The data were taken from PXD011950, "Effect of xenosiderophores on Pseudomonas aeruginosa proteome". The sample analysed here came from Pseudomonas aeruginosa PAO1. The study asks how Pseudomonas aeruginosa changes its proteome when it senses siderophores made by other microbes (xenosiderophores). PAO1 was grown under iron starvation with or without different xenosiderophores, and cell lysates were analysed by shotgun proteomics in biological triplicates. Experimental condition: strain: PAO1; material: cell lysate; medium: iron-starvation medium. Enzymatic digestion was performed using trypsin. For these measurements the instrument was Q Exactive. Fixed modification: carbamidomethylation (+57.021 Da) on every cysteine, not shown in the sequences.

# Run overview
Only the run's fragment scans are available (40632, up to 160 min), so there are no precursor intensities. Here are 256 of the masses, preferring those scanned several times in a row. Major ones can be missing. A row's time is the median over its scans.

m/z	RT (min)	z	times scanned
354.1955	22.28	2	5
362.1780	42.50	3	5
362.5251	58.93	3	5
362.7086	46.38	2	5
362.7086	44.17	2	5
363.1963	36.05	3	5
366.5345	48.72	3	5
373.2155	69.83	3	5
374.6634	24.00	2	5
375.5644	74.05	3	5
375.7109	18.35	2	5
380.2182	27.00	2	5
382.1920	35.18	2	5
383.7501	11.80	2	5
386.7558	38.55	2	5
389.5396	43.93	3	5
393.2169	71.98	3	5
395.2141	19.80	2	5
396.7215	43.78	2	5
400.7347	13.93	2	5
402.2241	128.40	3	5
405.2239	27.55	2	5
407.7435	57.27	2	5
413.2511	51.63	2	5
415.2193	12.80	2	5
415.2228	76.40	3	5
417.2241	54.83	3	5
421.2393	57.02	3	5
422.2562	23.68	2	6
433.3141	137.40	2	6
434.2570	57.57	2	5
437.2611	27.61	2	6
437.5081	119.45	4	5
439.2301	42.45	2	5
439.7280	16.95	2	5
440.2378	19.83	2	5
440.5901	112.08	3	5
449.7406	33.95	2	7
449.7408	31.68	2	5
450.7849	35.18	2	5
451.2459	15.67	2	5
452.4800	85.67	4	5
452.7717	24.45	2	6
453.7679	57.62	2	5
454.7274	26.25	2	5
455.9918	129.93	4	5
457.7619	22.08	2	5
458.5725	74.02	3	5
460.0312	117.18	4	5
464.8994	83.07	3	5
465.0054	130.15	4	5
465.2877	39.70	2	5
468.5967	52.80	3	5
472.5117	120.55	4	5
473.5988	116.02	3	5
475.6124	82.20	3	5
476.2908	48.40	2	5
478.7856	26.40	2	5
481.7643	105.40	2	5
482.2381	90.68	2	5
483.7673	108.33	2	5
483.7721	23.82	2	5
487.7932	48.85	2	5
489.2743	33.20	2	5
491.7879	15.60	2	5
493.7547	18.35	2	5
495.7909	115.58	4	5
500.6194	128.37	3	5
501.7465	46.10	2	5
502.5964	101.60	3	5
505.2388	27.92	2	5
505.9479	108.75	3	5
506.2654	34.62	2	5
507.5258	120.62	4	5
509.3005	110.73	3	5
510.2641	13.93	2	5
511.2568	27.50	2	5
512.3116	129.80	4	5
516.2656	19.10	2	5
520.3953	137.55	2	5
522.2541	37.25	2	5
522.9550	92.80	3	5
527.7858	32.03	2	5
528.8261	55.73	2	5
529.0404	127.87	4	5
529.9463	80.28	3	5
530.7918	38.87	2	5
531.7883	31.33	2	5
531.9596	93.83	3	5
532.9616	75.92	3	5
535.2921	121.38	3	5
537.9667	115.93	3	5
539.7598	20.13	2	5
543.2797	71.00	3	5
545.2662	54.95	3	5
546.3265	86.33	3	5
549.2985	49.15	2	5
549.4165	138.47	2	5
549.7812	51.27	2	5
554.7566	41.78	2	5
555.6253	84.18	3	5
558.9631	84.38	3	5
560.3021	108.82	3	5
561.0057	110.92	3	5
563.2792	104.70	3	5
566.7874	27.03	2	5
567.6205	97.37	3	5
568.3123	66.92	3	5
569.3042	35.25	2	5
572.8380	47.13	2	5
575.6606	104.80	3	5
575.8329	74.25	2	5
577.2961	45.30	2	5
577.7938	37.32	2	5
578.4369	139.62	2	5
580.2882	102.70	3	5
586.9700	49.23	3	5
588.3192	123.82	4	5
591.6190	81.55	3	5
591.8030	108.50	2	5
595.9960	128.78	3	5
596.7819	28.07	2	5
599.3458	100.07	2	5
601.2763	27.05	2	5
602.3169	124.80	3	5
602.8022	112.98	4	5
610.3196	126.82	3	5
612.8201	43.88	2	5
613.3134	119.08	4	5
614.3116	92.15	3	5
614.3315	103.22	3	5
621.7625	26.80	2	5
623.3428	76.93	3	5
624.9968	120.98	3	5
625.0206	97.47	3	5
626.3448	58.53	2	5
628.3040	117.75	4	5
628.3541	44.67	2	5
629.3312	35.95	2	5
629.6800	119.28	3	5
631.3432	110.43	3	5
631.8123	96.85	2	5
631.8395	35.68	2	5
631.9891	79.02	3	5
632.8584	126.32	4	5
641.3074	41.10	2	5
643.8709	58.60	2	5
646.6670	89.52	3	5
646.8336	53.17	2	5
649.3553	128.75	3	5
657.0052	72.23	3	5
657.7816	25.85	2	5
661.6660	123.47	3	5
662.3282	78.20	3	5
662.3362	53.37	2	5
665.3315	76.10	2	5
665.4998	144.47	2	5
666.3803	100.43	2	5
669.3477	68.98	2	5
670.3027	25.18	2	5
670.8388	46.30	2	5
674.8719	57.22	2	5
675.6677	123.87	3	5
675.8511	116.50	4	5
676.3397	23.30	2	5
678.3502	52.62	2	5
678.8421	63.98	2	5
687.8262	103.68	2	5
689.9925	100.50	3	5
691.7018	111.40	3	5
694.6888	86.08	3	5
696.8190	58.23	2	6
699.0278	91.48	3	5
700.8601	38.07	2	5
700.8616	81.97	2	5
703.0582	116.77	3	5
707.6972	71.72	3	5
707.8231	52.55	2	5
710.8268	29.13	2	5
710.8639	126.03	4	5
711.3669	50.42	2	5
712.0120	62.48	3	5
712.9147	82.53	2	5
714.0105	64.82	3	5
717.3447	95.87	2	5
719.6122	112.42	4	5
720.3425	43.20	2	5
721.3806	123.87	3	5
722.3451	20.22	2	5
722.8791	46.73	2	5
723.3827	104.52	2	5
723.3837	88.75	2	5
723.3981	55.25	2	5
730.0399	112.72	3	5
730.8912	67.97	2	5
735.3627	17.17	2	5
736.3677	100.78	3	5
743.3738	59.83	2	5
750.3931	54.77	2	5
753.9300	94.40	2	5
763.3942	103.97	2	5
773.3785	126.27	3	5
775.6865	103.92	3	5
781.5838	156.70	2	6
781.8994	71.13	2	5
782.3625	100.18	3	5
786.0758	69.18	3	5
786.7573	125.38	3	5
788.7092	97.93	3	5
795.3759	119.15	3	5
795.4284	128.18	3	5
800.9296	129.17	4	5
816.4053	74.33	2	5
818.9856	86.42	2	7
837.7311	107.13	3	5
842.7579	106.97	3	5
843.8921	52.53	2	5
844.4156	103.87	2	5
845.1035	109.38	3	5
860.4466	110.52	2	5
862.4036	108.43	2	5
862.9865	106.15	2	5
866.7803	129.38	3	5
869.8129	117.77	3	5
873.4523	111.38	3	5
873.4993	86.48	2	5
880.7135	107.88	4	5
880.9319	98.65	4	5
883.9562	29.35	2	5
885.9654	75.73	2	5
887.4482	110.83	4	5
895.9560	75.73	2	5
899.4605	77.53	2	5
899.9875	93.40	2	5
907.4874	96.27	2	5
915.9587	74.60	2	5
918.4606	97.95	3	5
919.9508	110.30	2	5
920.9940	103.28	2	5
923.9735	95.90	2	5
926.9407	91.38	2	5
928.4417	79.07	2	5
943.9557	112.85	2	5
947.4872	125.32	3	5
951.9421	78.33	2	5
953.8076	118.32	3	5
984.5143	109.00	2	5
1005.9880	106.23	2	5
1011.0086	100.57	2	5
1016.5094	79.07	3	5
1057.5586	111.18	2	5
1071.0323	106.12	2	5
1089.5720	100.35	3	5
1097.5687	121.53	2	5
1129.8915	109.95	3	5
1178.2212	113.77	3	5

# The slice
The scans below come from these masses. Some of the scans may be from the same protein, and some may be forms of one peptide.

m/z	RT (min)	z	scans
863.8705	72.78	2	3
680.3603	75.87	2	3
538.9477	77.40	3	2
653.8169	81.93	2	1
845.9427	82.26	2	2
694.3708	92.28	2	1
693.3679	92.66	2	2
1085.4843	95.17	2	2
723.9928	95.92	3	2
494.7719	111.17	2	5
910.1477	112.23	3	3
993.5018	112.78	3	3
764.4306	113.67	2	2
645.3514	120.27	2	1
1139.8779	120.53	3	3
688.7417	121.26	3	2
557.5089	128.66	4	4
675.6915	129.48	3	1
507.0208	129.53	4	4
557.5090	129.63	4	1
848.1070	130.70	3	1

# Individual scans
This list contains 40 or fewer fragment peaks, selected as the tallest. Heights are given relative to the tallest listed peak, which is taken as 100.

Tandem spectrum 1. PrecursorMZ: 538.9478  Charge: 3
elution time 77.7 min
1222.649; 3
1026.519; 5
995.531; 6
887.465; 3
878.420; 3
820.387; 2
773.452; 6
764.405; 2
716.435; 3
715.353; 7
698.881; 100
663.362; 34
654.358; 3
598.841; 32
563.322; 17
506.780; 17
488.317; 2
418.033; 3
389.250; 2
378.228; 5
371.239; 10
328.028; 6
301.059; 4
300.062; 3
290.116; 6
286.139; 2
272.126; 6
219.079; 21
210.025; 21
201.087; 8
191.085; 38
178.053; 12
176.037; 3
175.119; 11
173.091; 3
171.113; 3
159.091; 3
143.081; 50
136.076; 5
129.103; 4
Proposed peptides:
1) SMAEAIGAERVEPVR | near certain, 99%
Protein: Pyoverdine synthetase D (pvdD, Q9I182)
Peaks accounted for: {"175.12": "y1", "371.24": "y3", "378.23": "y6++", "506.78": "y9++", "563.32": "y10++", "598.84": "y11++", "663.36": "y12++", "698.88": "y13++", "764.41": "y14++", "219.08": "b2", "290.12": "b3", "995.53": "y9-NH3", "654.36": "y12-H2O++", "191.09": "a2", "171.11": "internal-IG", "173.09": "internal-AE-CO", "201.09": "internal-AE", "272.13": "internal-AEA"}

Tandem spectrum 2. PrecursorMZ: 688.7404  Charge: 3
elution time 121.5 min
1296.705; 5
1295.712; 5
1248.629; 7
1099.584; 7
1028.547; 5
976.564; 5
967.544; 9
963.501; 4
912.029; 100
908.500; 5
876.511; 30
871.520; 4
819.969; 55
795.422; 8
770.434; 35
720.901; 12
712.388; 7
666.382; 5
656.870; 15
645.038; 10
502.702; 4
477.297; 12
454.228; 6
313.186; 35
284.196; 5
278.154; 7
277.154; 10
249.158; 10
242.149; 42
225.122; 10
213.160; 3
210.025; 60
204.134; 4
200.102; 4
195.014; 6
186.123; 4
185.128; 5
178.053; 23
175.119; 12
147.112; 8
Proposed peptides:
1) IQAIVVQPFDLERGPLLR | very likely, 90%
Protein: Pyoverdine synthetase D (pvdD, Q9I182)
Peaks accounted for: {"175.12": "y1", "477.30": "y8++", "656.87": "y11++", "720.90": "y12++", "770.43": "y13++", "819.97": "y14++", "876.51": "y15++", "912.03": "y16++", "242.15": "b2", "313.19": "b3", "1295.71": "y11-NH3", "712.39": "y12-NH3++", "967.54": "y17-NH3++", "225.12": "b2-NH3", "185.13": "internal-AI", "200.10": "internal-QA", "213.16": "internal-IV", "284.20": "internal-AIV", "1296.71": "y11-NH3 13C"}

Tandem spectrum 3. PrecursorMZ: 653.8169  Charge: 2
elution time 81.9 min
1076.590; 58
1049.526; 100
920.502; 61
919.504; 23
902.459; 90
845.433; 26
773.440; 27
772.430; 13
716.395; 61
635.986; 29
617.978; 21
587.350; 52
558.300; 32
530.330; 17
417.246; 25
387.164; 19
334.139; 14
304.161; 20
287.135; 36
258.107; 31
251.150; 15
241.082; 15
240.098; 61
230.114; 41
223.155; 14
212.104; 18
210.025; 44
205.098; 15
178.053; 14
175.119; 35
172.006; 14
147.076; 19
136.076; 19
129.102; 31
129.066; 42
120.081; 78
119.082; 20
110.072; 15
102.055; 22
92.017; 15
Proposed peptides:
1) EQFGEEGLIER | near certain, 99%
Protein: Pyoverdine synthetase D (pvdD, Q9I182)
Peaks accounted for: {"175.12": "y1", "304.16": "y2", "417.25": "y3", "530.33": "y4", "587.35": "y5", "716.40": "y6", "845.43": "y7", "902.46": "y8", "1049.53": "y9", "258.11": "b2", "287.14": "y2-NH3", "240.10": "b2-H2O", "241.08": "b2-NH3", "387.16": "b3-H2O", "102.06": "a1", "230.11": "a2", "205.10": "internal-FG", "334.14": "internal-FGE", "120.08": "imm F"}

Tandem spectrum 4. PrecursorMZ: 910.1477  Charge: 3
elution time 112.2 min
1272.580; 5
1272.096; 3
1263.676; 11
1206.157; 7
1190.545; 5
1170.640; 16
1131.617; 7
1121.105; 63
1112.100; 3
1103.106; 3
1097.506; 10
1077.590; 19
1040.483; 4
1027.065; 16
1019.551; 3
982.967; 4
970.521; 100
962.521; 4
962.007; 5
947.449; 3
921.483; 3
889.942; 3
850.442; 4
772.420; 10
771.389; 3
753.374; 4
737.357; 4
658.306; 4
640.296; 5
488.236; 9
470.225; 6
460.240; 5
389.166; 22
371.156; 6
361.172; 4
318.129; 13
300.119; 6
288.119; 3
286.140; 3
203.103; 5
Proposed peptides:
1) TTDAVSTIPLADRQQPLALSFAQER | near certain, 99%
Protein: Pyoverdine synthetase D (pvdD, Q9I182)
Peaks accounted for: {"737.36": "y6", "850.44": "y7", "921.48": "y8", "1131.62": "y10", "772.42": "y13++", "970.52": "y17++", "1027.07": "y18++", "1077.59": "y19++", "1121.11": "y20++", "1170.64": "y21++", "1206.16": "y22++", "1263.68": "y23++", "203.10": "b2", "318.13": "b3", "389.17": "b4", "488.24": "b5", "962.01": "y17-NH3++", "1112.10": "y20-H2O++", "300.12": "b3-H2O", "371.16": "b4-H2O", "470.23": "b5-H2O", "658.31": "b7-H2O", "771.39": "b8-H2O", "361.17": "a4", "460.24": "a5", "286.14": "internal-DAV", "288.12": "internal-TDA"}

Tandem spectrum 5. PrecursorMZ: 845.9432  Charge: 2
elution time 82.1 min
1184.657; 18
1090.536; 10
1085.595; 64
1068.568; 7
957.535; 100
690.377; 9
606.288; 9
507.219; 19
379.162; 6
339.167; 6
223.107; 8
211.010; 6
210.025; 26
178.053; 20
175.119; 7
Proposed peptides:
1) SYQQVQPAVSVSIER | very likely, 90%
Protein: Pyoverdine synthetase D (pvdD, Q9I182)
Peaks accounted for: {"175.12": "y1", "690.38": "y6", "957.54": "y9", "1085.60": "y10", "1184.66": "y11", "379.16": "b3", "507.22": "b4", "606.29": "b5", "1068.57": "y10-NH3", "223.11": "a2"}

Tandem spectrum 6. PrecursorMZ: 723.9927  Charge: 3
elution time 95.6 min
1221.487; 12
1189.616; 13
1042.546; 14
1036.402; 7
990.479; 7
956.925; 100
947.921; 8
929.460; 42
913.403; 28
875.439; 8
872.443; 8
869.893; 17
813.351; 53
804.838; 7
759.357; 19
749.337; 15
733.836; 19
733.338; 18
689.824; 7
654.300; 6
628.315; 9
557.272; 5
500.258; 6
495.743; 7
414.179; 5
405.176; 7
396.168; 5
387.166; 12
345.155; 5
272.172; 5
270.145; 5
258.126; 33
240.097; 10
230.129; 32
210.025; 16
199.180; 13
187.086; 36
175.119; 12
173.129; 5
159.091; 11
Proposed peptides:
1) AWSSICSATTDDEQRWTR | near certain, 99%
Protein: Pyoverdine synthetase D (pvdD, Q9I182)
Peaks accounted for: {"175.12": "y1", "875.44": "y6", "990.48": "y7", "495.74": "y7++", "654.30": "y10++", "689.82": "y11++", "733.34": "y12++", "813.35": "y13++", "869.89": "y14++", "913.40": "y15++", "956.93": "y16++", "258.13": "b2", "345.16": "b3", "947.92": "b16++", "804.84": "y13-NH3++", "414.18": "b4-H2O", "230.13": "a2", "159.09": "imm W", "733.84": "y12++ 13C"}

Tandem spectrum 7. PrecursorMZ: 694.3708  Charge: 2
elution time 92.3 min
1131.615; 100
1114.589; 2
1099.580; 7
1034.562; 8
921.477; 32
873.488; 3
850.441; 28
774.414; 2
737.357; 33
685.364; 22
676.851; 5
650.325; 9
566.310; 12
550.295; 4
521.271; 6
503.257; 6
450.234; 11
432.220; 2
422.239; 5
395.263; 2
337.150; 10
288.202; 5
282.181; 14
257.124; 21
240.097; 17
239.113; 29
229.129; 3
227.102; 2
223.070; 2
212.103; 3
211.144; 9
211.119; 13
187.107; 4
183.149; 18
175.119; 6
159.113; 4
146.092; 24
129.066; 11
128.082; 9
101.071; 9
Against scan 4, the neutral mass is about 1340.69 Da lighter. Shared peaks include scan 4's y6, y7, y8 and y10.
Proposed peptides:
1) QQPLALSFAQER | near certain, 99%
Protein: Pyoverdine synthetase D (pvdD, Q9I182)
Peaks accounted for: {"175.12": "y1", "432.22": "y3", "503.26": "y4", "650.33": "y5", "737.36": "y6", "850.44": "y7", "921.48": "y8", "1034.56": "y9", "1131.62": "y10", "566.31": "y10++", "257.12": "b2", "1114.59": "y10-NH3", "239.11": "b2-H2O", "240.10": "b2-NH3", "337.15": "b3-NH3", "450.23": "b4-NH3", "521.27": "b5-NH3", "101.07": "a1", "229.13": "a2", "685.36": "parent-H2O++", "183.15": "internal-PL-CO", "211.14": "internal-PL", "282.18": "internal-PLA", "395.26": "internal-PLAL"}

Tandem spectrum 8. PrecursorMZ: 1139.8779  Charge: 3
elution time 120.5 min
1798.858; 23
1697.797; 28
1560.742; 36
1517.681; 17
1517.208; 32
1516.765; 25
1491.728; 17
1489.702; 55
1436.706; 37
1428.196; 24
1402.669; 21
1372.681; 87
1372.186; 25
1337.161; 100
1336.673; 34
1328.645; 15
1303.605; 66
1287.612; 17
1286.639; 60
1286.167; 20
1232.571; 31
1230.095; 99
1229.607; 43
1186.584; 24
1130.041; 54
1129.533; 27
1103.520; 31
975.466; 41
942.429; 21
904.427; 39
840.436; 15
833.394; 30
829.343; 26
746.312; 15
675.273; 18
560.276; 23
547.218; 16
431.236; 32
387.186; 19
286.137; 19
Proposed peptides:
1) IGDTCQATLSISQLMTHASVAEQAACIEGQAR | near certain, 99%
Protein: Pyoverdine synthetase D (pvdD, Q9I182)
Peaks accounted for: {"431.24": "y4", "560.28": "y5", "833.39": "y7", "904.43": "y8", "975.47": "y9", "1103.52": "y10", "1232.57": "y11", "1303.61": "y12", "1402.67": "y13", "1489.70": "y14", "1560.74": "y15", "1697.80": "y16", "1798.86": "y17", "1129.53": "y21++", "1229.61": "y23++", "1336.67": "y25++", "1372.19": "y26++", "286.14": "b3", "387.19": "b4", "547.22": "b5", "675.27": "b6", "746.31": "b7", "829.34": "b8-H2O", "942.43": "b9-H2O", "1130.04": "y21++ 13C"}

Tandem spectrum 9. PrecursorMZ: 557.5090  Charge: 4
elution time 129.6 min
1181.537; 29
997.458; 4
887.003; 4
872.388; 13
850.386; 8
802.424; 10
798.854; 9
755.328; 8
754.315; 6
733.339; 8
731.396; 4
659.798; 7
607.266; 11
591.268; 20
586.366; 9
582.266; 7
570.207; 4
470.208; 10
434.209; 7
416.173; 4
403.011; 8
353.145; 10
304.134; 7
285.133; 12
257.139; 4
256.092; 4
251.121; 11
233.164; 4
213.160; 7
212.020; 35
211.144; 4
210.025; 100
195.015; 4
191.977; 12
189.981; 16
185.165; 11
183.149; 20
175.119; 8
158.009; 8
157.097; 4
Proposed peptides:
1) EGSPLFMFHPSFGSVHCYK | near certain, 99%
Protein: Pyoverdine synthetase D (pvdD, Q9I182)
Peaks accounted for: {"470.21": "y3", "607.27": "y4", "304.13": "y4++", "850.39": "y7", "997.46": "y8", "1181.54": "y10", "591.27": "y10++", "659.80": "y11++", "733.34": "y12++", "798.85": "y13++", "872.39": "y14++", "582.27": "y10-H2O++", "256.09": "b3-H2O", "353.15": "b4-H2O", "416.17": "internal-MFH"}

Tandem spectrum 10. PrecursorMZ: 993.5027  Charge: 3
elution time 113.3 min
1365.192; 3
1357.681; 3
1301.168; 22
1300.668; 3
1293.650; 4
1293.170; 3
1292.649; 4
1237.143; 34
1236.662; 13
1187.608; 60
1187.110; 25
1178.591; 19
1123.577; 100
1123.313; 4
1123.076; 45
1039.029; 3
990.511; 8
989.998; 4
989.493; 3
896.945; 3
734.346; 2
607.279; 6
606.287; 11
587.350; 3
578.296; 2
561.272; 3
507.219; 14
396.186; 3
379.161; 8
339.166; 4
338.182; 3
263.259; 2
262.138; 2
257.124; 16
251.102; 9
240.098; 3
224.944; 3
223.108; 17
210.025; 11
Compared with scan 5, the neutral mass is about 1287.61 Da heavier. Shared peaks include scan 5's b3, b4 and b5.
Proposed peptides:
1) SYQQVQPAVSVSIEREQFGEEGLIER | very likely, 90%
Protein: Pyoverdine synthetase D (pvdD, Q9I182)
Peaks accounted for: {"587.35": "y5", "989.49": "y17++", "1123.08": "y20++", "1187.11": "y21++", "1300.67": "y23++", "251.10": "b2", "379.16": "b3", "507.22": "b4", "606.29": "b5", "734.35": "b6", "1187.61": "b11", "1039.03": "b18++", "1178.59": "y21-NH3++", "223.11": "a2", "578.30": "a5", "257.12": "internal-QQ", "990.00": "y17++ 13C", "1123.58": "y20++ 13C"}

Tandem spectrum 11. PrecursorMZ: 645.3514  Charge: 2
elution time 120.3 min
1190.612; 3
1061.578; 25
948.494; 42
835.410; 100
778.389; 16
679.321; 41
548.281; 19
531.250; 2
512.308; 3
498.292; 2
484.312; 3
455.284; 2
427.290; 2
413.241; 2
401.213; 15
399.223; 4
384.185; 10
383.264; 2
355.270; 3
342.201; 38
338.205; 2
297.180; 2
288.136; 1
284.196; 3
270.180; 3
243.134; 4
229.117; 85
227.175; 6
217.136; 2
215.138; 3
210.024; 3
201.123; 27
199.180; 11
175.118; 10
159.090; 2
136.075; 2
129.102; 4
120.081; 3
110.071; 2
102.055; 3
Proposed peptides:
1) VELLGVMFPER | near certain, 99%
Protein: Pyoverdine synthetase D (pvdD, Q9I182)
Peaks accounted for: {"175.12": "y1", "401.21": "y3", "548.28": "y4", "679.32": "y5", "778.39": "y6", "835.41": "y7", "948.49": "y8", "1061.58": "y9", "1190.61": "y10", "229.12": "b2", "342.20": "b3", "455.28": "b4", "512.31": "b5", "384.19": "y3-NH3", "531.25": "y4-NH3", "201.12": "a2", "427.29": "a4", "484.31": "a5", "199.18": "internal-LL-CO", "215.14": "internal-EL-CO", "227.18": "internal-LL", "243.13": "internal-EL", "270.18": "internal-LGV", "284.20": "internal-LLG", "288.14": "internal-GVM", "383.26": "internal-LLGV", "413.24": "internal-ELLG", "102.06": "imm E", "120.08": "imm F"}

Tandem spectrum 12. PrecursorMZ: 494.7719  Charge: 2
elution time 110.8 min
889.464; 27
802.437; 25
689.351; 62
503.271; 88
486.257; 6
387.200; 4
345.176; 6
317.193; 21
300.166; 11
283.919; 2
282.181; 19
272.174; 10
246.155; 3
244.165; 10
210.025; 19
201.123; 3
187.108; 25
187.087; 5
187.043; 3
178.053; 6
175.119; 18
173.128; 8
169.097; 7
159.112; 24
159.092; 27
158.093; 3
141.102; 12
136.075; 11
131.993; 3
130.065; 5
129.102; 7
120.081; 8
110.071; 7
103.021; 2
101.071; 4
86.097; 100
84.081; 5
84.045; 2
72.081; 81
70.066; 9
Proposed peptides:
1) VSLWWAAR | near certain, 99%
Protein: Pyoverdine synthetase D (pvdD, Q9I182)
Peaks accounted for: {"175.12": "y1", "246.16": "y2", "317.19": "y3", "503.27": "y4", "689.35": "y5", "345.18": "y5++", "802.44": "y6", "889.46": "y7", "187.11": "b2", "158.09": "y1-NH3", "300.17": "y3-NH3", "169.10": "b2-H2O", "282.18": "b3-H2O", "159.11": "a2", "486.26": "parent-NH3++", "173.13": "internal-SL-CO", "201.12": "internal-SL", "387.20": "internal-SLW", "72.08": "imm V", "86.10": "imm L/I", "159.09": "imm W"}

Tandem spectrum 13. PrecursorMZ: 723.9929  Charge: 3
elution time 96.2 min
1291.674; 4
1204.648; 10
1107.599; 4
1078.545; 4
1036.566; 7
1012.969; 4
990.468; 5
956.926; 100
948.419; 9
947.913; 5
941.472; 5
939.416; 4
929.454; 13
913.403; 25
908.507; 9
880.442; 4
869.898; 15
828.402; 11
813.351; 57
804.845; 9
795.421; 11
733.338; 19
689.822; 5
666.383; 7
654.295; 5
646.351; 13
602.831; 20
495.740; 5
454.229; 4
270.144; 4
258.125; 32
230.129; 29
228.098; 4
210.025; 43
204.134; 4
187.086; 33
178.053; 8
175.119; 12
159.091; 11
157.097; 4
The same precursor as scan 6. The peaks in common include that scan's y7++, y10++, y11++, y12++, y13++, y14++, y15++ and y16++.
Proposed peptides:
1) AWSSICSATTDDEQRWTR | near certain, 99%
Protein: Pyoverdine synthetase D (pvdD, Q9I182)
Peaks accounted for: {"175.12": "y1", "990.47": "y7", "495.74": "y7++", "654.30": "y10++", "689.82": "y11++", "733.34": "y12++", "813.35": "y13++", "869.90": "y14++", "913.40": "y15++", "956.93": "y16++", "258.13": "b2", "947.91": "b16++", "804.85": "y13-NH3++", "948.42": "y16-NH3++", "230.13": "a2", "159.09": "imm W"}

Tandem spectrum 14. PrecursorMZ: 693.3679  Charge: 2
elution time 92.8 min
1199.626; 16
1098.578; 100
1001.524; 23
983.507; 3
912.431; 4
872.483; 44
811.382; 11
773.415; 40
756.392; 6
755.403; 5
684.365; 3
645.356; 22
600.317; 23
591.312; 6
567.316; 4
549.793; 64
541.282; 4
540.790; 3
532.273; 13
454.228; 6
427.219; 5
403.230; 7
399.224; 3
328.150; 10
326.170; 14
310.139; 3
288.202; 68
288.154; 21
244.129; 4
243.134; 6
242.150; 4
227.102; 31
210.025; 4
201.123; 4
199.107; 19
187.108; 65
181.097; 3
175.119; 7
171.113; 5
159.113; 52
Proposed peptides:
1) SVTPEVQLEDLR | near certain, 99%
Protein: Pyoverdine synthetase D (pvdD, Q9I182)
Peaks accounted for: {"175.12": "y1", "288.20": "y2", "403.23": "y3", "532.27": "y4", "645.36": "y5", "773.42": "y6", "872.48": "y7", "1001.52": "y8", "1098.58": "y9", "549.79": "y9++", "1199.63": "y10", "600.32": "y10++", "187.11": "b2", "288.15": "b3", "983.51": "b9", "755.40": "y6-H2O", "756.39": "y6-NH3", "540.79": "y9-H2O++", "541.28": "y9-NH3++", "591.31": "y10-H2O++", "159.11": "a2", "684.37": "parent-H2O++", "171.11": "internal-TP-CO", "181.10": "internal-TP-H2O", "199.11": "internal-TP", "201.12": "internal-VT", "227.10": "internal-PE", "242.15": "internal-QL", "243.13": "internal-LE", "310.14": "internal-TPE-H2O", "326.17": "internal-PEV", "328.15": "internal-TPE", "427.22": "internal-VTPE", "454.23": "internal-PEVQ", "567.32": "internal-PEVQL"}

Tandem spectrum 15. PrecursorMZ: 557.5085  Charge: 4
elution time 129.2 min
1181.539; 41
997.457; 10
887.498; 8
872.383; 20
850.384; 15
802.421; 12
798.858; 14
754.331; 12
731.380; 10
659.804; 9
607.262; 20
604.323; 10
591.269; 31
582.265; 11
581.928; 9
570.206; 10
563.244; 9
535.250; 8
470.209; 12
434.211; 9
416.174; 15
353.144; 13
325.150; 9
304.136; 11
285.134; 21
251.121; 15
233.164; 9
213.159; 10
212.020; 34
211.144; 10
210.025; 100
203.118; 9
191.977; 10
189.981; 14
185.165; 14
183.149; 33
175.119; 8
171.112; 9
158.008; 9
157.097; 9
The same precursor as scan 9 and at about the same time. Recurring here: that scan's y4++, y7, y8, y10, y10++, y11++, y13++ and y14++.
Proposed peptides:
1) EGSPLFMFHPSFGSVHCYK | very likely, 90%
Protein: Pyoverdine synthetase D (pvdD, Q9I182)
Peaks accounted for: {"470.21": "y3", "607.26": "y4", "304.14": "y4++", "850.38": "y7", "997.46": "y8", "1181.54": "y10", "591.27": "y10++", "659.80": "y11++", "798.86": "y13++", "872.38": "y14++", "581.93": "y14+++", "582.27": "y10-H2O++", "353.14": "b4-H2O", "416.17": "internal-MFH", "563.24": "internal-FMFH"}

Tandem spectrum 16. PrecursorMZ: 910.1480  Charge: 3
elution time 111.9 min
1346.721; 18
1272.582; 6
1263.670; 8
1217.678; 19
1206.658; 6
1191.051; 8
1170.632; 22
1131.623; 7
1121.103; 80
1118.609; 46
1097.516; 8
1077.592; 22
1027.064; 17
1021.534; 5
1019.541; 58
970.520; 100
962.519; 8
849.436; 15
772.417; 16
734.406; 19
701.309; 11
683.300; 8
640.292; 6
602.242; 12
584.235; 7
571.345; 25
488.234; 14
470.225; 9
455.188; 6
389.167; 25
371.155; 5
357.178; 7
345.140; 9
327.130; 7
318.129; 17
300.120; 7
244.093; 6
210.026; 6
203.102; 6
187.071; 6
The same precursor as scan 4 and at about the same time. The peaks in common include that scan's y10, y13++, y17++, y18++, y19++, y20++, y21++ and y23++.
Proposed peptides:
1) TTDAVSTIPLADRQQPLALSFAQER | very likely, 90%
Protein: Pyoverdine synthetase D (pvdD, Q9I182)
Peaks accounted for: {"1131.62": "y10", "772.42": "y13++", "970.52": "y17++", "1027.06": "y18++", "1077.59": "y19++", "1121.10": "y20++", "1170.63": "y21++", "1263.67": "y23++", "203.10": "b2", "318.13": "b3", "389.17": "b4", "488.23": "b5", "300.12": "b3-H2O", "371.16": "b4-H2O", "470.23": "b5-H2O"}
Another precursor seems to contribute: DAGTQEVVGIDYPDLVK/2 at m/z 909.96, with b2 187.07, b3 244.09, b4 345.14, y5 571.35, b6 602.24, b7 701.31, y6 734.41, y7 849.44, y8 962.52, y9 1019.54, y10 1118.61, y11 1217.68, y12 1346.72

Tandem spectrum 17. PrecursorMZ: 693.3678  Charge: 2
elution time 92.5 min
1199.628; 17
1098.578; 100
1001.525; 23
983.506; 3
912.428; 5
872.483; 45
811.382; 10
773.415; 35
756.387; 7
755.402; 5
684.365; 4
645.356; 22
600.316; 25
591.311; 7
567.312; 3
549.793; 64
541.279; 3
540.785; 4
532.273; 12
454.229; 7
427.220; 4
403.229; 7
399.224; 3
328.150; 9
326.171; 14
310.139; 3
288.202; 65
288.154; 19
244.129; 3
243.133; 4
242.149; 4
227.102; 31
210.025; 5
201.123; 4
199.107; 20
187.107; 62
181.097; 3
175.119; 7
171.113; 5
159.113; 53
The same precursor as scan 14 and at about the same time. Shared peaks include that scan's y5, y6, y7, y8, y9, y9++, y10 and y10++.
Proposed peptides:
1) SVTPEVQLEDLR | near certain, 99%
Protein: Pyoverdine synthetase D (pvdD, Q9I182)
Peaks accounted for: {"175.12": "y1", "288.20": "y2", "403.23": "y3", "532.27": "y4", "645.36": "y5", "773.42": "y6", "872.48": "y7", "1001.53": "y8", "1098.58": "y9", "549.79": "y9++", "1199.63": "y10", "600.32": "y10++", "187.11": "b2", "288.15": "b3", "983.51": "b9", "755.40": "y6-H2O", "756.39": "y6-NH3", "540.79": "y9-H2O++", "541.28": "y9-NH3++", "591.31": "y10-H2O++", "159.11": "a2", "684.37": "parent-H2O++", "171.11": "internal-TP-CO", "181.10": "internal-TP-H2O", "199.11": "internal-TP", "201.12": "internal-VT", "227.10": "internal-PE", "242.15": "internal-QL", "243.13": "internal-LE", "310.14": "internal-TPE-H2O", "326.17": "internal-PEV", "328.15": "internal-TPE", "427.22": "internal-VTPE", "454.23": "internal-PEVQ", "567.31": "internal-PEVQL"}

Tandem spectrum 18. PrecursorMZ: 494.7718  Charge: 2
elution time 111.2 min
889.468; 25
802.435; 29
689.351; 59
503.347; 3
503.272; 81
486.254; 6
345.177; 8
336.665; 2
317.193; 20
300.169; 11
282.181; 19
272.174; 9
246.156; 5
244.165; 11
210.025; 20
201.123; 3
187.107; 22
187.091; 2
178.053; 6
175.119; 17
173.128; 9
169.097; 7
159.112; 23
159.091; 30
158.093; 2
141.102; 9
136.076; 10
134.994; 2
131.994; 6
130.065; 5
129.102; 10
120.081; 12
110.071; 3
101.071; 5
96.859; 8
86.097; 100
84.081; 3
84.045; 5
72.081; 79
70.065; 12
Same precursor as scan 12 and at about the same time. Recurring here: that scan's y1, y2, y3, y4, y5, y5++, y6 and y7.
Proposed peptides:
1) VSLWWAAR | near certain, 99%
Protein: Pyoverdine synthetase D (pvdD, Q9I182)
Peaks accounted for: {"175.12": "y1", "246.16": "y2", "317.19": "y3", "503.27": "y4", "689.35": "y5", "345.18": "y5++", "802.44": "y6", "889.47": "y7", "187.11": "b2", "158.09": "y1-NH3", "300.17": "y3-NH3", "336.67": "y5-NH3++", "169.10": "b2-H2O", "282.18": "b3-H2O", "159.11": "a2", "486.25": "parent-NH3++", "173.13": "internal-SL-CO", "201.12": "internal-SL", "72.08": "imm V", "86.10": "imm L/I", "159.09": "imm W"}

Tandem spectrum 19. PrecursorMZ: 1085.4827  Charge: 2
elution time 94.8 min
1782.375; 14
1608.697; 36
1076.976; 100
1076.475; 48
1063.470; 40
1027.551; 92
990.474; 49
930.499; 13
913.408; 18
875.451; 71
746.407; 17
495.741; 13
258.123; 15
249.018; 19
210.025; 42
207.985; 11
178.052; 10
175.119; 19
The same neutral mass as scan 6, in a different charge state. Shared peaks include that scan's b2, y1, y6, y7 and y15++.
Proposed peptides:
1) AWSSICSATTDDEQRWTR | very likely, 90%
Protein: Pyoverdine synthetase D (pvdD, Q9I182)
Peaks accounted for: {"175.12": "y1", "746.41": "y5", "875.45": "y6", "990.47": "y7", "913.41": "y15++", "258.12": "b2", "1076.48": "parent-H2O++", "1076.98": "parent-NH3++"}

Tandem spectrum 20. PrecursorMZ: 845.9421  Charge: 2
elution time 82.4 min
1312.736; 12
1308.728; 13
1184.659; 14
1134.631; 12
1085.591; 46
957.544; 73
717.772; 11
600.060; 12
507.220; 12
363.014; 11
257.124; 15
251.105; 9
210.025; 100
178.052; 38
Same precursor as scan 5 and at about the same time. The peaks in common include scan 5's b4, y9, y10 and y11.
Proposed peptides:
1) SYQQVQPAVSVSIER | very likely, 90%
Protein: Pyoverdine synthetase D (pvdD, Q9I182)
Peaks accounted for: {"957.54": "y9", "1085.59": "y10", "1184.66": "y11", "1312.74": "y12", "251.11": "b2", "507.22": "b4", "257.12": "internal-QQ"}

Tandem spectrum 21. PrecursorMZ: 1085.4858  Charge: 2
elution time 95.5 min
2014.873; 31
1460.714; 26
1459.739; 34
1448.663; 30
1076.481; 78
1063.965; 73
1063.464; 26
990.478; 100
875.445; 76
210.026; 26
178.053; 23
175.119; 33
The same neutral mass as scan 6, at another charge and at about the same time. Shared peaks include scan 6's y1, y6 and y7.
Proposed peptides:
1) AWSSICSATTDDEQRWTR | toss-up, 60%
Protein: Pyoverdine synthetase D (pvdD, Q9I182), if the peptide is right
Peaks accounted for: {"175.12": "y1", "875.45": "y6", "990.48": "y7", "1448.66": "y12-NH3", "1076.48": "parent-H2O++"}

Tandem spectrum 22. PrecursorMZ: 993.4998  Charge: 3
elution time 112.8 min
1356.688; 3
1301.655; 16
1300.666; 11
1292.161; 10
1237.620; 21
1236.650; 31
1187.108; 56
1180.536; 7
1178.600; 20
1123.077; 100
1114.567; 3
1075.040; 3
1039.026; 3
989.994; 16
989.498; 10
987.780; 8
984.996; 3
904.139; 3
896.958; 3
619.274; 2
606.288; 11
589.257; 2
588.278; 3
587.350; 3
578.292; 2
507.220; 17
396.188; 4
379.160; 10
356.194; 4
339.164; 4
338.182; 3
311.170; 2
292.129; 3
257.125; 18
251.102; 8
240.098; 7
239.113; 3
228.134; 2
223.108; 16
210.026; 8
Same precursor as scan 10. Shared peaks include scan 10's b4, b5, b18++, y5, y17++, y20++, y21++ and y23++.
Proposed peptides:
1) SYQQVQPAVSVSIEREQFGEEGLIER | very likely, 90%
Protein: Pyoverdine synthetase D (pvdD, Q9I182)
Peaks accounted for: {"587.35": "y5", "989.50": "y17++", "1123.08": "y20++", "1187.11": "y21++", "1236.65": "y22++", "1300.67": "y23++", "251.10": "b2", "379.16": "b3", "507.22": "b4", "606.29": "b5", "1039.03": "b18++", "1114.57": "y20-NH3++", "1178.60": "y21-NH3++", "1292.16": "y23-NH3++", "588.28": "b5-H2O", "589.26": "b5-NH3", "223.11": "a2", "578.29": "a5", "228.13": "internal-QV", "257.13": "internal-QQ", "292.13": "internal-YQ", "356.19": "internal-QQV", "989.99": "y17++ 13C"}

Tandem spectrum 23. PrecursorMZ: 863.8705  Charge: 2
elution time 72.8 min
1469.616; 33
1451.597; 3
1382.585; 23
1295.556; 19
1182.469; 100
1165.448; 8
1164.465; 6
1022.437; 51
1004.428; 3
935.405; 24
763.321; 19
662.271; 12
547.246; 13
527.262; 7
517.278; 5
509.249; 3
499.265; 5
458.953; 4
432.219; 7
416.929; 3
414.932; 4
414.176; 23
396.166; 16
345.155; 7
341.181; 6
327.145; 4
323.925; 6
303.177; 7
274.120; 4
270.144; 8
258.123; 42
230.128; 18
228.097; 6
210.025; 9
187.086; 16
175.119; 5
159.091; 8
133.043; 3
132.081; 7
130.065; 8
Compared with scan 19, this peptide measures about 443.22 Da lighter. Shared peaks include scan 19's b2 and y1. Moved by the same mass: that scan's y5 to 303.18 (y2 here), y6 to 432.22 (y3 here), y7 to 547.25 (y4 here).
Proposed peptides:
1) AWSSICSATTDDEQR | near certain, 99%
Protein: Pyoverdine synthetase D (pvdD, Q9I182)
Peaks accounted for: {"175.12": "y1", "303.18": "y2", "432.22": "y3", "547.25": "y4", "662.27": "y5", "763.32": "y6", "935.41": "y8", "1022.44": "y9", "1182.47": "y10", "1295.56": "y11", "1382.59": "y12", "1469.62": "y13", "258.12": "b2", "345.16": "b3", "1004.43": "y9-H2O", "1164.47": "y10-H2O", "1165.45": "y10-NH3", "1451.60": "y13-H2O", "327.15": "b3-H2O", "414.18": "b4-H2O", "527.26": "b5-H2O", "230.13": "a2", "274.12": "internal-WS", "133.04": "imm C(cam)", "159.09": "imm W"}

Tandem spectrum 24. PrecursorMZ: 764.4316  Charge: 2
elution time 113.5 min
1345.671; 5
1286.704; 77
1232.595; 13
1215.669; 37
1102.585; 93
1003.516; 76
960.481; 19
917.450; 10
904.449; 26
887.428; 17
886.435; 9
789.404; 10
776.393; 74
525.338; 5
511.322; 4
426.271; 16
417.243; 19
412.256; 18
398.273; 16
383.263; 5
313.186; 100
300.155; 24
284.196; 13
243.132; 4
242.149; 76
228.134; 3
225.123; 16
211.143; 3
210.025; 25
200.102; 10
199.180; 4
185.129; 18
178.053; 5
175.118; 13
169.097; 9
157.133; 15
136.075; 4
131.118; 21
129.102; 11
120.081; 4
Relative to scan 2, the neutral mass is about 536.35 Da lighter. The peaks in common include scan 2's b2, b3 and y1.
Proposed peptides:
1) IQAIVVQPFDLER | near certain, 99%
Protein: Pyoverdine synthetase D (pvdD, Q9I182)
Peaks accounted for: {"175.12": "y1", "417.24": "y3", "776.39": "y6", "904.45": "y7", "1003.52": "y8", "1102.59": "y9", "1215.67": "y10", "1286.70": "y11", "242.15": "b2", "313.19": "b3", "426.27": "b4", "525.34": "b5", "886.44": "y7-H2O", "887.43": "y7-NH3", "225.12": "b2-NH3", "398.27": "a4", "157.13": "internal-AI-CO", "185.13": "internal-AI", "200.10": "internal-QA", "228.13": "internal-VQ", "243.13": "internal-LE", "284.20": "internal-AIV", "383.26": "internal-AIVV", "412.26": "internal-QAIV", "120.08": "imm F"}

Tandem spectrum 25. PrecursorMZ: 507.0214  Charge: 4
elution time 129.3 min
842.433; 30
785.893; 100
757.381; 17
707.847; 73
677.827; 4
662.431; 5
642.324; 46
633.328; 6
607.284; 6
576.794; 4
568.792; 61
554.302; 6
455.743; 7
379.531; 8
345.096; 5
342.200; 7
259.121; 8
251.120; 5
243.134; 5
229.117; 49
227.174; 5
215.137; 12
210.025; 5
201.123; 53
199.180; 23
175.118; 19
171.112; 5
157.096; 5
Against scan 11, this peptide measures about 735.37 Da heavier. Shared peaks include scan 11's b2, b3 and y1.
Proposed peptides:
1) VELLGVMFPERAEHIER | near certain, 99%
Protein: Pyoverdine synthetase D (pvdD, Q9I182)
Peaks accounted for: {"175.12": "y1", "554.30": "y4", "455.74": "y7++", "568.79": "y9++", "379.53": "y9+++", "642.32": "y10++", "707.85": "y11++", "757.38": "y12++", "785.89": "y13++", "842.43": "y14++", "229.12": "b2", "342.20": "b3", "201.12": "a2", "157.10": "internal-GV", "171.11": "internal-LG", "199.18": "internal-LL-CO", "215.14": "internal-EL-CO", "227.17": "internal-LL", "243.13": "internal-EL"}

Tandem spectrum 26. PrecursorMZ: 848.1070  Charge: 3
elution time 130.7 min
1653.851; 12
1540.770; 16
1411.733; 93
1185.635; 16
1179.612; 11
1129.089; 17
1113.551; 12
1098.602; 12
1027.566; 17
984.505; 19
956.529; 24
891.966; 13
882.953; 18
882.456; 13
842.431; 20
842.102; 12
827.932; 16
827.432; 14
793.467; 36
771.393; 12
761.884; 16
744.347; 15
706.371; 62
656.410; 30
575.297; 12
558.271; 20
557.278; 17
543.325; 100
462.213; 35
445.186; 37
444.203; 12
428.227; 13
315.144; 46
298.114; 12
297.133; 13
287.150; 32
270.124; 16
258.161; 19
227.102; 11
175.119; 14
Proposed peptides:
1) QWFLWQLEPESAAYHIPSALR | very likely, 90%
Protein: Pyoverdine synthetase D (pvdD, Q9I182)
Peaks accounted for: {"175.12": "y1", "543.33": "y5", "656.41": "y6", "793.47": "y7", "956.53": "y8", "1027.57": "y9", "1098.60": "y10", "1185.64": "y11", "1411.73": "y13", "706.37": "y13++", "1540.77": "y14", "1653.85": "y15", "827.43": "y15++", "984.51": "y17++", "315.14": "b2", "462.21": "b3", "575.30": "b4", "761.88": "y14-H2O++", "882.46": "y16-H2O++", "882.95": "y16-NH3++", "297.13": "b2-H2O", "444.20": "b3-H2O", "445.19": "b3-NH3", "558.27": "b4-NH3", "744.35": "b5-NH3", "1113.55": "b8-H2O", "287.15": "a2", "842.10": "parent-H2O+++", "842.43": "parent-NH3+++", "227.10": "internal-EP", "428.23": "internal-LWQ", "827.93": "y15++ 13C"}

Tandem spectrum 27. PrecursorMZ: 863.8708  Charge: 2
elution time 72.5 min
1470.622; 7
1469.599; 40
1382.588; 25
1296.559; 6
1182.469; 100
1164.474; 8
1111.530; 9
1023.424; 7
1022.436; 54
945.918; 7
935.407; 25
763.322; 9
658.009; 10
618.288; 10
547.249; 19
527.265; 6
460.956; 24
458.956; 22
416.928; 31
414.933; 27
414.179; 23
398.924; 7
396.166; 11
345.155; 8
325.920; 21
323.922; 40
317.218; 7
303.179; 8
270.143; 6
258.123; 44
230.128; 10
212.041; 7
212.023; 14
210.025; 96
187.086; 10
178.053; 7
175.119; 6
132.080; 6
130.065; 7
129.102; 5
Same precursor as scan 23 and at about the same time. The peaks in common include that scan's y1, y2, y4, y6, y8, y9, y10 and y12.
Proposed peptides:
1) AWSSICSATTDDEQR | near certain, 99%
Protein: Pyoverdine synthetase D (pvdD, Q9I182)
Peaks accounted for: {"175.12": "y1", "303.18": "y2", "547.25": "y4", "763.32": "y6", "935.41": "y8", "1022.44": "y9", "1182.47": "y10", "1382.59": "y12", "258.12": "b2", "345.16": "b3", "414.18": "b4-H2O", "527.27": "b5-H2O", "230.13": "a2"}

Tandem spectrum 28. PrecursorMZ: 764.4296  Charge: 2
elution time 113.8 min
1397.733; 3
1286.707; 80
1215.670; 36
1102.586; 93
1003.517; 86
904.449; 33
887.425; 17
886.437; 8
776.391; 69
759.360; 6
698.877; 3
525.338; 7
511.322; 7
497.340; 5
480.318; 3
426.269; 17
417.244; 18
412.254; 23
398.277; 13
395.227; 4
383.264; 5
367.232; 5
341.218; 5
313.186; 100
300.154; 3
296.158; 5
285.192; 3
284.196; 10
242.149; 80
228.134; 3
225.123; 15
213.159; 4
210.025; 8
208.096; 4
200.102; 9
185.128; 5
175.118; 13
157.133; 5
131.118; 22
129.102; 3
Same precursor as scan 24 and at about the same time. Recurring here: scan 24's y1, y3, y6, y7, y8, y9, y10 and y11.
Proposed peptides:
1) IQAIVVQPFDLER | near certain, 99%
Protein: Pyoverdine synthetase D (pvdD, Q9I182)
Peaks accounted for: {"175.12": "y1", "417.24": "y3", "776.39": "y6", "904.45": "y7", "1003.52": "y8", "1102.59": "y9", "1215.67": "y10", "1286.71": "y11", "242.15": "b2", "313.19": "b3", "426.27": "b4", "525.34": "b5", "759.36": "y6-NH3", "886.44": "y7-H2O", "887.43": "y7-NH3", "1397.73": "y12-NH3", "698.88": "y12-H2O++", "225.12": "b2-NH3", "296.16": "b3-NH3", "285.19": "a3", "398.28": "a4", "497.34": "a5", "157.13": "internal-AI-CO", "185.13": "internal-AI", "200.10": "internal-QA", "213.16": "internal-IV", "228.13": "internal-VQ", "284.20": "internal-AIV", "383.26": "internal-AIVV", "412.25": "internal-QAIV"}

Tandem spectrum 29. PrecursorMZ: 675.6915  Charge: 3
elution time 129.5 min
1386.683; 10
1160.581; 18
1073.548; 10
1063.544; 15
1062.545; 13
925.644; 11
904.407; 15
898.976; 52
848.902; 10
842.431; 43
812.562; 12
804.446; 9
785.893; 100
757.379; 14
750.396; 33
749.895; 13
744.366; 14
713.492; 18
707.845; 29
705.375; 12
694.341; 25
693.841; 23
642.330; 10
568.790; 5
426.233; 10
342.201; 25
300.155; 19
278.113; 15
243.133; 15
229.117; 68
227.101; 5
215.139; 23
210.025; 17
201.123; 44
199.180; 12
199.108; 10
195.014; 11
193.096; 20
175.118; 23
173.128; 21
Same neutral mass as scan 25, in a different charge state and at about the same time. Shared peaks include scan 25's b3, y1, y9++, y10++, y11++, y12++, y13++ and y14++.
Proposed peptides:
1) VELLGVMFPERAEHIER | near certain, 99%
Protein: Pyoverdine synthetase D (pvdD, Q9I182)
Peaks accounted for: {"175.12": "y1", "568.79": "y9++", "642.33": "y10++", "707.85": "y11++", "757.38": "y12++", "785.89": "y13++", "842.43": "y14++", "898.98": "y15++", "229.12": "b2", "342.20": "b3", "201.12": "a2", "199.11": "internal-PE-CO", "215.14": "internal-EL-CO", "227.10": "internal-PE", "243.13": "internal-EL"}

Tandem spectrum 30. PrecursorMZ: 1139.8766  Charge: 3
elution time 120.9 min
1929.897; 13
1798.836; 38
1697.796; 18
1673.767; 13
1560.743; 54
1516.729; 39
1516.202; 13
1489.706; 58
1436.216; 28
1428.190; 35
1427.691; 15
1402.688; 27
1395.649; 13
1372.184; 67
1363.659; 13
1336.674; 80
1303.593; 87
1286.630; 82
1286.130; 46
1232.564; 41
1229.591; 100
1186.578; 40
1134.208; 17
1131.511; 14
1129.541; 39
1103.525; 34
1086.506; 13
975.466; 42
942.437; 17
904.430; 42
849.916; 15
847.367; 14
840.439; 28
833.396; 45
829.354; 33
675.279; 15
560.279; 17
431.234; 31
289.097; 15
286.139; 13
The same precursor as scan 8 and at about the same time. Recurring here: scan 8's y14, y15, y16, y17, y21++, y23++, y25++ and y26++.
Proposed peptides:
1) IGDTCQATLSISQLMTHASVAEQAACIEGQAR | near certain, 99%
Protein: Pyoverdine synthetase D (pvdD, Q9I182)
Peaks accounted for: {"431.23": "y4", "560.28": "y5", "833.40": "y7", "904.43": "y8", "975.47": "y9", "1103.53": "y10", "1232.56": "y11", "1303.59": "y12", "1402.69": "y13", "1489.71": "y14", "1560.74": "y15", "1697.80": "y16", "1798.84": "y17", "1929.90": "y18", "1129.54": "y21++", "1229.59": "y23++", "1286.13": "y24++", "1336.67": "y25++", "1372.18": "y26++", "1436.22": "y27++", "1516.20": "y28++", "286.14": "b3", "675.28": "b6", "847.37": "b8", "1086.51": "y10-NH3", "1363.66": "y26-NH3++", "1427.69": "y27-NH3++", "829.35": "b8-H2O", "942.44": "b9-H2O", "1134.21": "parent-NH3+++", "289.10": "internal-CQ", "1286.63": "y24++ 13C", "1428.19": "y27-NH3++ 13C"}

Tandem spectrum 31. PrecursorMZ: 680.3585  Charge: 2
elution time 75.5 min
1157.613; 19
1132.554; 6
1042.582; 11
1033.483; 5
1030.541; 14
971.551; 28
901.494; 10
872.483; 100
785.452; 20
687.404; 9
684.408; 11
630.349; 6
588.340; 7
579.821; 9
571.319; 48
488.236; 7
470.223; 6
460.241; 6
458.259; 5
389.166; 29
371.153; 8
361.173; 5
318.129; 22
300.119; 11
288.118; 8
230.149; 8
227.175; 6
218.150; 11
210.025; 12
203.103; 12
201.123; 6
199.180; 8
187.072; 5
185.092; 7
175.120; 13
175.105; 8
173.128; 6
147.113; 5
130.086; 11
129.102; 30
Against scan 4, this peptide measures about 1368.72 Da lighter. Shared peaks include scan 4's b2, b3, b4 and b5.
Proposed peptides:
1) TTDAVSTIPLADR | near certain, 99%
Protein: Pyoverdine synthetase D (pvdD, Q9I182)
Peaks accounted for: {"175.12": "y1", "571.32": "y5", "684.41": "y6", "785.45": "y7", "872.48": "y8", "971.55": "y9", "1042.58": "y10", "1157.61": "y11", "203.10": "b2", "318.13": "b3", "389.17": "b4", "488.24": "b5", "185.09": "b2-H2O", "300.12": "b3-H2O", "371.15": "b4-H2O", "470.22": "b5-H2O", "175.11": "a2", "361.17": "a4", "460.24": "a5", "187.07": "internal-DA", "288.12": "internal-TDA"}
Another precursor seems to contribute: VTKEDVVAAVEAK/2 at m/z 679.88, with y1 147.11, b2 201.12, y2 218.15, b4 458.26, y7 687.40, y9 901.49, y10 1030.54

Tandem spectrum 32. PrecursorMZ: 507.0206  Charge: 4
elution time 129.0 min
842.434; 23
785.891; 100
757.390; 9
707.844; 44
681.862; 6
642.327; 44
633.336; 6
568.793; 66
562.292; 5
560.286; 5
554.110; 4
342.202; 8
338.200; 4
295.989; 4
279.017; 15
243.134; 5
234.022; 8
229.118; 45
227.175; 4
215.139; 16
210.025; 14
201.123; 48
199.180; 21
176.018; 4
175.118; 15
Same neutral mass as scan 29, at another charge. Shared peaks include scan 29's b2, b3, y1, y9++, y10++, y11++, y13++ and y14++.
Proposed peptides:
1) VELLGVMFPERAEHIER | near certain, 99%
Protein: Pyoverdine synthetase D (pvdD, Q9I182)
Peaks accounted for: {"175.12": "y1", "568.79": "y9++", "642.33": "y10++", "707.84": "y11++", "785.89": "y13++", "842.43": "y14++", "229.12": "b2", "342.20": "b3", "201.12": "a2", "199.18": "internal-LL-CO", "215.14": "internal-EL-CO", "227.18": "internal-LL", "243.13": "internal-EL"}

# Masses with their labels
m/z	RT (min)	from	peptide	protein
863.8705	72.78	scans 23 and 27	AWSSICSATTDDEQR	pvdD
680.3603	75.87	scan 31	TTDAVSTIPLADR	pvdD
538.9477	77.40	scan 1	SMAEAIGAERVEPVR	pvdD
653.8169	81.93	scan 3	EQFGEEGLIER	pvdD
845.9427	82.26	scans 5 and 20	SYQQVQPAVSVSIER	pvdD
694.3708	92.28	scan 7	QQPLALSFAQER	pvdD
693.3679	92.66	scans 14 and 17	SVTPEVQLEDLR	pvdD
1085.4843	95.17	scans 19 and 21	AWSSICSATTDDEQRWTR	pvdD
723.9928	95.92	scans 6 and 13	AWSSICSATTDDEQRWTR	pvdD
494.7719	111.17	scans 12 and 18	VSLWWAAR	pvdD
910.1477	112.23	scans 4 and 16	TTDAVSTIPLADRQQPLALSFAQER	pvdD
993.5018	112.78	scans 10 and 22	SYQQVQPAVSVSIEREQFGEEGLIER	pvdD
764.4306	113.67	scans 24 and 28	IQAIVVQPFDLER	pvdD
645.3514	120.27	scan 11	VELLGVMFPER	pvdD
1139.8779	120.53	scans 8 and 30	IGDTCQATLSISQLMTHASVAEQAACIEGQAR	pvdD
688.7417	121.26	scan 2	IQAIVVQPFDLERGPLLR	pvdD
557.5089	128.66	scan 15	EGSPLFMFHPSFGSVHCYK	pvdD
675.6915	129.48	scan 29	VELLGVMFPERAEHIER	pvdD
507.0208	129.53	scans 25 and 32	VELLGVMFPERAEHIER	pvdD
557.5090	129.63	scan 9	EGSPLFMFHPSFGSVHCYK	pvdD
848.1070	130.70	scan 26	QWFLWQLEPESAAYHIPSALR	pvdD

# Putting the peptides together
- Scans 1, 2, 3, 4, 5, 6, 7, 8, 9, 10, 11, 12, 13, 14, 15, 16, 17, 18, 19, 20, 22, 23, 24, 25, 26, 27, 28, 29, 30, 31 and 32: 18 peptides of Pyoverdine synthetase D (pvdD, Q9I182). These scans cover residues 1093-1138, 1173-1216, 1459-1470, 2125-2156, 2168-2186, 2300-2334, 2386-2393 and 2406-2420 of its 2448 residues. Scan 21 may belong here too.